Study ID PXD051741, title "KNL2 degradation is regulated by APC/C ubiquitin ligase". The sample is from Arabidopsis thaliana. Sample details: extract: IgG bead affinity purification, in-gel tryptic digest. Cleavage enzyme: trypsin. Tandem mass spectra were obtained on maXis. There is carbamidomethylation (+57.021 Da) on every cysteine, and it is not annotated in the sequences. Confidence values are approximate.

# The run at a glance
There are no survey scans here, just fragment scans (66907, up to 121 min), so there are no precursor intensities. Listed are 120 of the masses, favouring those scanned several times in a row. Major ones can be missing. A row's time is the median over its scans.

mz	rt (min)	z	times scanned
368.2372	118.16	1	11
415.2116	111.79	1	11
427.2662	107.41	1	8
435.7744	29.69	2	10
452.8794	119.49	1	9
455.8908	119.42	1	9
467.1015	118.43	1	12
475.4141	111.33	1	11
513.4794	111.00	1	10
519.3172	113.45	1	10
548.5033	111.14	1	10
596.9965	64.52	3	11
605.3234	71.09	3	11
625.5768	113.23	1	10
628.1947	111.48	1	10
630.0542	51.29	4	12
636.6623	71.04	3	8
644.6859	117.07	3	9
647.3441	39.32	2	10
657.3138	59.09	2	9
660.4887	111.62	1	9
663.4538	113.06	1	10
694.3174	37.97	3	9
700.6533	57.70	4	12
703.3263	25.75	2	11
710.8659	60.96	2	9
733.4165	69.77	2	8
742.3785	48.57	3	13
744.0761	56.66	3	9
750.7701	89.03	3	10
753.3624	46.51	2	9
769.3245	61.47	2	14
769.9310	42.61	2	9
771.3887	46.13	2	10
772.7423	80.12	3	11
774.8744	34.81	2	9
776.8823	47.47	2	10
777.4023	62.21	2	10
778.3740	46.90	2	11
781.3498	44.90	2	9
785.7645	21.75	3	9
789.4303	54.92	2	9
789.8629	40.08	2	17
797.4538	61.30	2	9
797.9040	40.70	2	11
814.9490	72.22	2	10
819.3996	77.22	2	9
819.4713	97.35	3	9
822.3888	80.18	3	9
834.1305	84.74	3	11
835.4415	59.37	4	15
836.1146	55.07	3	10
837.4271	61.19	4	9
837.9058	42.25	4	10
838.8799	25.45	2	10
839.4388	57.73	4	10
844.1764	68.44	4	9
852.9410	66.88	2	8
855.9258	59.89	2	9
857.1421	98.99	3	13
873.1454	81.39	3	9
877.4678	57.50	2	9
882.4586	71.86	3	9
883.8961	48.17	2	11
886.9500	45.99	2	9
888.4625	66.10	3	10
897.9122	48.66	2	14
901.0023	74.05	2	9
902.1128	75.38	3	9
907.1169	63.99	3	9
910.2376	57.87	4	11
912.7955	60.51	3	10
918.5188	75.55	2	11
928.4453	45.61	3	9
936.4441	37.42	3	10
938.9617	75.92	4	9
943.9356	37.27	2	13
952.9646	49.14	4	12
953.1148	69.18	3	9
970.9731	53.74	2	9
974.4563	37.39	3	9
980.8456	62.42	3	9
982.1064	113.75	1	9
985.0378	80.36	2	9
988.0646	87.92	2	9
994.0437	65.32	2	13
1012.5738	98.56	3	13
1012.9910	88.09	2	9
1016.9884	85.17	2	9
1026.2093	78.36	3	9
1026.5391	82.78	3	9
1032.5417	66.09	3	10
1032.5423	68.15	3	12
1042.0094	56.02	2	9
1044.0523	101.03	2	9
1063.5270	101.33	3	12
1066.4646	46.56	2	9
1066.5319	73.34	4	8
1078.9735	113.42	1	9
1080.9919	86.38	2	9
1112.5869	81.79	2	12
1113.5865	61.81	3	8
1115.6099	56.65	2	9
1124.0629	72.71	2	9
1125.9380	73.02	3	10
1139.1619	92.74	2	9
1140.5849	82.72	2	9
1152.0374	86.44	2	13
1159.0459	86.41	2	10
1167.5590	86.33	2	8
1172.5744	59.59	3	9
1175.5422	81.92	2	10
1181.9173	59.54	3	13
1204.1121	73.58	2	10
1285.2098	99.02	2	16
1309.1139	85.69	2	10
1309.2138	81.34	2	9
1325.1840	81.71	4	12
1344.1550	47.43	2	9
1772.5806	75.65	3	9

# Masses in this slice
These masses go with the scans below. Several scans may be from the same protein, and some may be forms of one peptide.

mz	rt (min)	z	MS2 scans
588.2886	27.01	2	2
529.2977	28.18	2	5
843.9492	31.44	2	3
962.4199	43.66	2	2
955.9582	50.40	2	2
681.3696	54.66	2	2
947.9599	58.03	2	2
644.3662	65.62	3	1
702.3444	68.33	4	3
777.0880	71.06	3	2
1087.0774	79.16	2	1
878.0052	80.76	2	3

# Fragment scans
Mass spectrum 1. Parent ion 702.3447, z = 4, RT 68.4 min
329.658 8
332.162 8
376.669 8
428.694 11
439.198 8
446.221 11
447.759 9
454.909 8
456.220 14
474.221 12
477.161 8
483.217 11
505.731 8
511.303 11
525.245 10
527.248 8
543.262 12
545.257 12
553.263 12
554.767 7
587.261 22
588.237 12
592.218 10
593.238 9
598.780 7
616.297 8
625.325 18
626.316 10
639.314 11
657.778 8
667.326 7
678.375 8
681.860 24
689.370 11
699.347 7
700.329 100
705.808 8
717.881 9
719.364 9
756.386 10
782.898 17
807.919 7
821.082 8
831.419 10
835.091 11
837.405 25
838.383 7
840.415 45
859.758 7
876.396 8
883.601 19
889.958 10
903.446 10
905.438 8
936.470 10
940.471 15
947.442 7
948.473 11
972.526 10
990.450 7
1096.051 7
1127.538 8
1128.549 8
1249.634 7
Matched peaks:
332.162	b3
439.198	y4-NH3
454.909	y12+++
456.220	y4
525.245	b5-H2O
543.262	b5
587.261	y5
625.325	y11++
681.860	y12++
782.898	y14++
831.419	y15-H2O++
837.405	y7
838.383	b8-H2O
840.415	y15++
889.958	y16++
940.471	y17++
1127.538	b11
1128.549	b11 isotope
1249.634	y11
Sequences that fit:
1. VMTPNPESATVDMAIVEALHIMHN[Deamidated]GK (prob. 0.70)
2. something unlisted (prob. 0.30)

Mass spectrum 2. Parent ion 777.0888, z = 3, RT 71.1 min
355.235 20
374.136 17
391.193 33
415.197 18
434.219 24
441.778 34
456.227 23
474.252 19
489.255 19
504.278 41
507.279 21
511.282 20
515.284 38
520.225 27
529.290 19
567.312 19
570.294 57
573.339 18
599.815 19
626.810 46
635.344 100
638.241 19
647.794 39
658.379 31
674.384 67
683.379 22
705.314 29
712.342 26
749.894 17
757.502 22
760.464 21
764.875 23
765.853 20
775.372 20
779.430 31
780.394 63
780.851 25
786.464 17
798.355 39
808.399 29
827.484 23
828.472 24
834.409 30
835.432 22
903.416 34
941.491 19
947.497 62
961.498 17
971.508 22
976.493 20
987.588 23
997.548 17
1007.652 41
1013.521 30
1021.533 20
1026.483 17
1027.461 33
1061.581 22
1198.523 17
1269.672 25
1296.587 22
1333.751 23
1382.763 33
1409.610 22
Matched peaks:
391.193	y3
441.778	b8++
474.252	y8++
504.278	y4
635.344	b12++
674.384	y6
683.379	b13-NH3++
834.409	y7
947.497	y8
971.508	y18-NH3++
1269.672	b12
1382.763	b13
Sequences that fit:
1. RVDALLLTDSNALLCGILTDR (prob. 0.90)

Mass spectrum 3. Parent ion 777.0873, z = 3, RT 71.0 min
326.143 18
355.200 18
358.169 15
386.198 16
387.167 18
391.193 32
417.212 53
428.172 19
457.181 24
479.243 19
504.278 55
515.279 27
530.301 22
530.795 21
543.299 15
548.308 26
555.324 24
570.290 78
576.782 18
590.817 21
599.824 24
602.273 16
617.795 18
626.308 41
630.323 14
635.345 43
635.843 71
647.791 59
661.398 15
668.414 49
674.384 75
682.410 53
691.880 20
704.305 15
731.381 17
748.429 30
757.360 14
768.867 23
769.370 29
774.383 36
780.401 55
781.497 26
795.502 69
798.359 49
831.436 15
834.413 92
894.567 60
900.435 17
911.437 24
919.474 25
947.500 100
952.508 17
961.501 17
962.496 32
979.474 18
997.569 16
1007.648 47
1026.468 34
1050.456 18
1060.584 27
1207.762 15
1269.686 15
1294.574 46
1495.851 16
The same precursor as scan 2 and at about the same time. Recurring here: that scan's b12, b12++, y3, y4, y6, y7 and y8.
Matched peaks:
391.193	y3
504.278	y4
530.795	y9++
555.324	b5
590.817	b11-H2O++
599.824	b11++
635.345	b12++
668.414	b6
674.384	y6
691.880	b13++
748.429	b14++
781.497	b7
831.436	y15++
834.413	y7
947.500	y8
997.569	b9
1060.584	y9
1269.686	b12
1495.851	b14
Sequences that fit:
1. RVDALLLTDSNALLCGILTDR (prob. 0.99)
Likely also present: ALYSILVLPLVEPK [z=2] - b5 548.308, b6 661.398, y6 682.410, y7 795.502, y8 894.567, y9 1007.648, y11 1207.762

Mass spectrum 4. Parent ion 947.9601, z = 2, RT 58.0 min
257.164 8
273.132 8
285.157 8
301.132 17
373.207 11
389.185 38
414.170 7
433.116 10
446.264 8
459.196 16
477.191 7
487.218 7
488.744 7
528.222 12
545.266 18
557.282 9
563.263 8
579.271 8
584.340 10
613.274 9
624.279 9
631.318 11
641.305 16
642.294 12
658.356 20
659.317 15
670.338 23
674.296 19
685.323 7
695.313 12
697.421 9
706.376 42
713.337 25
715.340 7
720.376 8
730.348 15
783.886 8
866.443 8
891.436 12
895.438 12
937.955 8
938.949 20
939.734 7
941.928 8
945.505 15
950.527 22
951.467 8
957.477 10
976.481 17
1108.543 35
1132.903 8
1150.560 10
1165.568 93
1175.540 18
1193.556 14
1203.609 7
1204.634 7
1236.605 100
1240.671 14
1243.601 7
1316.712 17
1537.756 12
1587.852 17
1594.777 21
Matched peaks:
273.132	a2
301.132	b2
373.207	int. TSIA
459.196	b4
528.222	b5-H2O
631.318	y5-H2O
641.305	b6-H2O
642.294	b6-NH3
659.317	b6
713.337	b7-NH3
730.348	b7
938.949	p-H2O++
1108.543	y9
1165.568	y10
1236.605	y11
1537.756	y14
1594.777	y15
Sequences that fit:
1. NWGTSIAGPNTFMETLR (prob. 0.90)

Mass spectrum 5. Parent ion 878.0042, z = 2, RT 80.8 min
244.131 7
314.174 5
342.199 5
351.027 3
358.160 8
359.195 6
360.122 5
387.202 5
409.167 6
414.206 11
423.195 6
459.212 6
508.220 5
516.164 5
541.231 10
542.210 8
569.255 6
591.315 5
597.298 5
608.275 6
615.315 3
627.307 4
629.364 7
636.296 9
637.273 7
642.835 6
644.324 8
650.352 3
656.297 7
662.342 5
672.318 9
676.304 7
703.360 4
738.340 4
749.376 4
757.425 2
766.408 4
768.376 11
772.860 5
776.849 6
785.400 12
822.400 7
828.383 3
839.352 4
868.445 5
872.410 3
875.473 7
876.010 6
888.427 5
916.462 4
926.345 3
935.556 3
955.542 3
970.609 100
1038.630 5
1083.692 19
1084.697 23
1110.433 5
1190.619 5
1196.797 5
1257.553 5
Matched peaks:
358.160	b3
541.231	b5-H2O
542.210	b5-NH3
644.324	a6
672.318	b6
768.376	b7-NH3
785.400	b7
970.609	y8
1083.692	y9
1084.697	y9 isotope
Sequences that fit:
1. EDLNSILPYLPLVIR (prob. 0.90)

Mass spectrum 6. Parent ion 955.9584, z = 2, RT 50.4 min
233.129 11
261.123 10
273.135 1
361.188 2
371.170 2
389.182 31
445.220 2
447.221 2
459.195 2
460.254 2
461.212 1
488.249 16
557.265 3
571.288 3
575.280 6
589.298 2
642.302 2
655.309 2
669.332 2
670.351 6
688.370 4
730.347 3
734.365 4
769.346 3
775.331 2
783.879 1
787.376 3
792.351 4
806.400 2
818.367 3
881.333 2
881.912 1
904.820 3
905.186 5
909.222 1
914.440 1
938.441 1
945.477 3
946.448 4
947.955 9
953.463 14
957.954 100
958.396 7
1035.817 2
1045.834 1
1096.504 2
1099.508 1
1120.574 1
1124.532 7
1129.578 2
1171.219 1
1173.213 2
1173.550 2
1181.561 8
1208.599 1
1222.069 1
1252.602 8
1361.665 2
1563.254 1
Against scan 4, the neutral mass is about 16.00 Da heavier. Shared peaks include scan 4's b4 and b7. Moved by the same mass: that scan's y9 to 1124.532, y10 to 1181.561, y11 to 1252.602.
Matched peaks:
273.135	a2
459.195	b4
730.347	b7
787.376	b8
1099.508	b11
1124.532	y9
1181.561	y10
1252.602	y11
Sequences that fit:
1. NWGTSIAGPNTFM[Oxidation]ETLR (prob. 0.90)

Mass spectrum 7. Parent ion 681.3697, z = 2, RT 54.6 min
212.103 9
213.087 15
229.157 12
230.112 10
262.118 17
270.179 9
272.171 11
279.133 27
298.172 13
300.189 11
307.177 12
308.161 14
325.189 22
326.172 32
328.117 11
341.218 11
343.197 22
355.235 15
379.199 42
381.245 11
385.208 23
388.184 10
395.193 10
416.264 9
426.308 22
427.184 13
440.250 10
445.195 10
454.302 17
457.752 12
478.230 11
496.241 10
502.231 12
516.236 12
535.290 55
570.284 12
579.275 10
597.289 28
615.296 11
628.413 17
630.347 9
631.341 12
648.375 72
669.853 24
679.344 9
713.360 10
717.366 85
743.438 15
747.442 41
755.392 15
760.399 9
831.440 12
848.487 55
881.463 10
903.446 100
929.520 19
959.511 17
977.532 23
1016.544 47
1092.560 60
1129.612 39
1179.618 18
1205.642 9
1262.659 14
Matched peaks:
270.179	b3
379.199	y3
385.208	b4
445.195	int. DETV
496.241	b5-H2O
535.290	y5
597.289	b6-H2O
615.296	b6
631.341	y6-NH3
648.375	y6
747.442	y7
848.487	y8
977.532	y9
1092.560	y10
1205.642	y11
1262.659	y12
Sequences that fit:
1. VGLDETVLGVTMK (prob. 0.99)
Likely also present: QTLLWSATWPR [z=2] - b2 230.112, y2 272.171, b3 343.197, y6 717.366, y7 903.446, y9 1129.612

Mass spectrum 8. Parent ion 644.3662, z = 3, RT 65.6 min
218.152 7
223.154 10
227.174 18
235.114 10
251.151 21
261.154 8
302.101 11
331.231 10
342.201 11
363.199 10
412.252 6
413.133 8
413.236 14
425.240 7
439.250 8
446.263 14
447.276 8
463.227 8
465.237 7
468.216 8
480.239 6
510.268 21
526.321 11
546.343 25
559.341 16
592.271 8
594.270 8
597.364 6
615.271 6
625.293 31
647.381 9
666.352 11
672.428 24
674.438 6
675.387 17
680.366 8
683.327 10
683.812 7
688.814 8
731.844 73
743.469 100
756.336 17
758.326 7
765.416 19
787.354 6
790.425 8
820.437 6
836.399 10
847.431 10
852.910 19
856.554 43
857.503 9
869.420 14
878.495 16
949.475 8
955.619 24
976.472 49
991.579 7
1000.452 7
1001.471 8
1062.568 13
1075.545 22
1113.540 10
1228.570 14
Matched peaks:
218.152	y2
223.154	a2
227.174	int. LL
251.151	b2
302.101	int. EN[Deamidated]G
331.231	y3
342.201	int. EVI
425.240	int. PVVE
446.263	y4
447.276	b4
546.343	b5
559.341	y5
672.428	y6
675.387	b6
743.469	y7
847.431	b8
856.554	y8
955.619	y9
976.472	b9
1075.545	b10
Sequences that fit:
1. HLPVVEN[Deamidated]GEVIALLDIAK (prob. 0.98)

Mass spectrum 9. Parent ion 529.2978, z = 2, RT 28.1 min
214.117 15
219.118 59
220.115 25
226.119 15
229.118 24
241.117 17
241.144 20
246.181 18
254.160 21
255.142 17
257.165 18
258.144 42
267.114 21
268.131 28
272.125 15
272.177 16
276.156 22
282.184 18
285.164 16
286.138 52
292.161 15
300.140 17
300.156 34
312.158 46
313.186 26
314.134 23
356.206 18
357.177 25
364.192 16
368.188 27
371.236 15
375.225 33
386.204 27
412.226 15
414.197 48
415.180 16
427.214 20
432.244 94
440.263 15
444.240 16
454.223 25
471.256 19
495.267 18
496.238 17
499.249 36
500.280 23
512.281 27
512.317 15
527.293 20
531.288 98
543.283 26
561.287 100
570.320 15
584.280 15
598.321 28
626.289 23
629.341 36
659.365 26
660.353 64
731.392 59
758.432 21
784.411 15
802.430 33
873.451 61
Matched peaks:
214.117	int. AAA
258.144	y2-H2O
276.156	y2
286.138	int. VEG
300.156	int. AVE
313.186	int. AAAV
357.177	int. AVEG
375.225	y3
415.180	int. EGVE
432.244	y4
543.283	y5-H2O
561.287	y5
660.353	y6
731.392	y7
784.411	y8-H2O
802.430	y8
Sequences that fit:
1. ALAAAVEGVEK (prob. 0.75)
2. AIAAAVEGVEK (prob. 0.25)
Leucine and isoleucine cannot be told apart here.

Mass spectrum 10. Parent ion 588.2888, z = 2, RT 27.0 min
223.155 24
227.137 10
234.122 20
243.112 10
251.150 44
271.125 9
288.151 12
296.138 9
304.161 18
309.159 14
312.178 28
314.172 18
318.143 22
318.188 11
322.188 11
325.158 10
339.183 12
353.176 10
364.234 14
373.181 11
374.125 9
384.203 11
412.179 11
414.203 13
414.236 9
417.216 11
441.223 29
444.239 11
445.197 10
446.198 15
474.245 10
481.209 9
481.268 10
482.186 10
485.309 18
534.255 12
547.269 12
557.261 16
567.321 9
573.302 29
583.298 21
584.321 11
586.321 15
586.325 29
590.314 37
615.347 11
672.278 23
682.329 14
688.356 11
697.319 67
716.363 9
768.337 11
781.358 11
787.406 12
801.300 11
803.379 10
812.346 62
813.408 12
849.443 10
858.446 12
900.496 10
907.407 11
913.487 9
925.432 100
Matched peaks:
223.155	a2
251.150	b2
304.161	y2
364.234	b3
534.255	y4
697.319	y5
812.346	y6
925.432	y7
Sequences that fit:
1. LHLDYTEER (prob. 0.99)

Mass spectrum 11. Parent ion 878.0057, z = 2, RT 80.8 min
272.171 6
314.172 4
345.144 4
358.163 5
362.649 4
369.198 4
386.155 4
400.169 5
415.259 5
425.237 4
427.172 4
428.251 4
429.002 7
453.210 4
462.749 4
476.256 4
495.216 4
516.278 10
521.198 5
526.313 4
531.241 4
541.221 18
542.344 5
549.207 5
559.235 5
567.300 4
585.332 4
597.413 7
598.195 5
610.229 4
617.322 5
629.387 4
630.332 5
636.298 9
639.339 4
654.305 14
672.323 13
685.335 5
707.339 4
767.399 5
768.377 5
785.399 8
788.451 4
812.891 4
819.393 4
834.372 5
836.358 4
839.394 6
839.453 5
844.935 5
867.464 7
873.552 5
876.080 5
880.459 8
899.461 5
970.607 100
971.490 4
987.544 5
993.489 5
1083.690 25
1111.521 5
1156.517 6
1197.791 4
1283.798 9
Same precursor as scan 5 and at about the same time. Recurring here: that scan's b3, b6, b7, y8 and y9.
Matched peaks:
358.163	b3
428.251	int. LNSI
531.241	a5
541.221	b5-H2O
542.344	y9++
559.235	b5
597.413	y5
654.305	b6-H2O
672.323	b6
767.399	b7-H2O
768.377	b7-NH3
785.399	b7
873.552	y7
970.607	y8
1083.690	y9
1283.798	y11
Sequences that fit:
1. EDLNSILPYLPLVIR (prob. 0.99)

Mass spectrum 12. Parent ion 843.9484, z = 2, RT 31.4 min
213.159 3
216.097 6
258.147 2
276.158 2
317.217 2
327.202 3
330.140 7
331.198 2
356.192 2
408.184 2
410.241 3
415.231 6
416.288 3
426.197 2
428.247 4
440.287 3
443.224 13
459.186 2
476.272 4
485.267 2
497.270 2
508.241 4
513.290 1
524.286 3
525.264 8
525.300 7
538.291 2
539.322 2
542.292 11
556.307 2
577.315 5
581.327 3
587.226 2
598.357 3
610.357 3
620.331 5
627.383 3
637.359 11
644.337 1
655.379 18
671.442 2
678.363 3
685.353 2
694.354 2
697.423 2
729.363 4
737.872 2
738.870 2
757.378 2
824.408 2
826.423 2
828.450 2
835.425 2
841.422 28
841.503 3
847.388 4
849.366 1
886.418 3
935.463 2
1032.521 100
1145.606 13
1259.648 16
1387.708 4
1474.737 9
Matched peaks:
213.159	b2
216.097	int. SQ
258.147	y2-H2O
276.158	y2
330.140	int. SQN
356.192	int. QNL
410.241	b4-H2O
428.247	b4
443.224	int. ISQN
476.272	y4
508.241	y9-NH3++
524.286	b5-H2O
525.264	b5-NH3
542.292	b5
577.315	y5
627.383	a6
637.359	b6-H2O
655.379	b6
678.363	y6
685.353	y12-H2O++
694.354	y12++
729.363	y13-NH3++
737.872	y13++
835.425	p-NH3++
935.463	y8
1032.521	y9
1145.606	y10
1259.648	y11
1387.708	y12
1474.737	y13
Sequences that fit:
1. VISQNLPQETTTVEK (prob. 0.99)

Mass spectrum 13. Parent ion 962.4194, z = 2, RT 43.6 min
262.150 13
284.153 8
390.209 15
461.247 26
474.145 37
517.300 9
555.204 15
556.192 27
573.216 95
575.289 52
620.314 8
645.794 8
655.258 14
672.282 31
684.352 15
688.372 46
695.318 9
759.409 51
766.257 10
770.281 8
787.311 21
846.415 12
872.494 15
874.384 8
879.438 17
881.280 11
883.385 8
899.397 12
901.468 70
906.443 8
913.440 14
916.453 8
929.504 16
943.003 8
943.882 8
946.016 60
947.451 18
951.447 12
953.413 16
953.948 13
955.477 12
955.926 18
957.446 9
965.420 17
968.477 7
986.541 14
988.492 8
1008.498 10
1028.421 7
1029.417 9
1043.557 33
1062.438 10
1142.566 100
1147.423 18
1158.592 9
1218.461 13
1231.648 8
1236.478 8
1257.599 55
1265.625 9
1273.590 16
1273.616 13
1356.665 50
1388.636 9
Matched peaks:
262.150	y2
390.209	y3
461.247	y4
575.289	y5
688.372	y6
759.409	y7
766.257	b7
872.494	y8
874.384	y17-H2O++
881.280	b8
883.385	y17++
929.504	y9
953.413	p-H2O++
986.541	y10
1043.557	y11
1147.423	b12-H2O
1158.592	y12
1218.461	b13-H2O
1236.478	b13
1273.616	y13
1388.636	y14
Sequences that fit:
1. SADFDDDDGGGLALNAQSR (prob. 0.99)

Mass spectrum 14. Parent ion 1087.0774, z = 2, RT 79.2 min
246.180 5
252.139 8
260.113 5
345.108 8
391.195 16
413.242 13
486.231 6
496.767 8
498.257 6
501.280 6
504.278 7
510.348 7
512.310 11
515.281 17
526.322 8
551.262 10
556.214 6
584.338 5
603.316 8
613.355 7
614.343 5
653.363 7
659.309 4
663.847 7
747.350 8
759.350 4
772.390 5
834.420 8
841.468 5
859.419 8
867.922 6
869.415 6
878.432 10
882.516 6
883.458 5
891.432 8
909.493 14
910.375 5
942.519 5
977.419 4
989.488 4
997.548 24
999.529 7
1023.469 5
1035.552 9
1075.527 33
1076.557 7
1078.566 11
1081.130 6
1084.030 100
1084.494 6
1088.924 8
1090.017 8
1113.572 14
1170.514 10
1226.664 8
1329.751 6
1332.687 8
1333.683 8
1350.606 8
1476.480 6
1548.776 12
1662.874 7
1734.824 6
Compared with scan 3, this peptide measures about 156.10 Da lighter. Recurring here: that scan's y3, y4 and y7. Moved by the same mass: scan 3's b6 to 512.310 (b5 here), b9 to 841.468 (b8 here), b12 to 1113.572 (b11 here).
Matched peaks:
391.195	y3
504.278	y4
512.310	b5
834.420	y7
841.468	b8
1078.566	p-NH3++
1113.572	b11
1226.664	b12
1332.687	y12
1333.683	y12 isotope
1548.776	y14
Sequences that fit:
1. VDALLLTDSNALLCGILTDR (prob. 0.90)

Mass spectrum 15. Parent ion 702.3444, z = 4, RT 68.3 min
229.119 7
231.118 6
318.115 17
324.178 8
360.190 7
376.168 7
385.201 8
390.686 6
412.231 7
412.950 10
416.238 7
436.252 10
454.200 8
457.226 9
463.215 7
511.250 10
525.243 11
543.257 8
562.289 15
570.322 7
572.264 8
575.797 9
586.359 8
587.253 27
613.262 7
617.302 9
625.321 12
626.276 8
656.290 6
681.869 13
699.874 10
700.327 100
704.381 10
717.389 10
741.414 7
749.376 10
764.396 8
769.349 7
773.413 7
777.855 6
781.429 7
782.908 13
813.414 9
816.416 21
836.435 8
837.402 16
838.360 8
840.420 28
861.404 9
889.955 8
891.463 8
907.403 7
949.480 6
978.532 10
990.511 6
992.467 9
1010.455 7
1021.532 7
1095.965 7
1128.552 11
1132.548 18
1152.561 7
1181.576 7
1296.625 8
Matched peaks:
231.118	b2
318.115	int. DMA
525.243	b5-H2O
543.257	b5
575.797	y10++
587.253	y5
625.321	y11++
681.869	y12++
717.389	y13++
769.349	b7
782.908	y14++
837.402	y7
840.420	y15++
889.955	y16++
1010.455	b10-H2O
1021.532	y9
1132.548	y21++
Sequences that fit:
1. VMTPNPESATVDMAIVEALHIMHN[Deamidated]GK (prob. 0.75)
2. something unlisted (prob. 0.25)

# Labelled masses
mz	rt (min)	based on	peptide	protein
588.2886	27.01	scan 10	LHLDYTEER	CBSCBSPB4
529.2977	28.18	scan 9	ALAAAVEGVEK (I or L uncertain)	CBSCBSPB4 (or a close relative)
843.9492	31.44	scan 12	VISQNLPQETTTVEK	CBSCBSPB4
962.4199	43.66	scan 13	SADFDDDDGGGLALNAQSR	Splicing factor-like protein (Q9FIB8)
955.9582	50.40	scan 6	NWGTSIAGPNTFM[Oxidation]ETLR	CBSCBSPB4
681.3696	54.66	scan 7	VGLDETVLGVTMK	CBSCBSPB4
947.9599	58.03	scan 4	NWGTSIAGPNTFMETLR	CBSCBSPB4
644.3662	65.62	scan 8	HLPVVEN[Deamidated]GEVIALLDIAK	CBSCBSPB4 (or a close relative)
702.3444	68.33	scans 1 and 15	VMTPNPESATVDMAIVEALHIMHN[Deamidated]GK (uncertain)	CBSCBSPB4, if the peptide is right
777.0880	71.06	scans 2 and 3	RVDALLLTDSNALLCGILTDR	CBSCBSPB4
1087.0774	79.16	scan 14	VDALLLTDSNALLCGILTDR	CBSCBSPB4
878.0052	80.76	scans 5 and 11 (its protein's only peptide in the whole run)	EDLNSILPYLPLVIR	PARG1 (rests on one peptide)

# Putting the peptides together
- Scans 2, 3, 4, 6, 7, 8, 9, 10, 12 and 14: 8 peptides of CBS domain-containing protein CBSCBSPB4 (CBSCBSPB4, Q0WLC7). These scans cover residues 91-111, 160-177, 195-222, 243-255, 285-299 and 493-501 of its 548 residues. 2 of the peptides could also come from a close relative. Scans 1 and 15 may belong here too.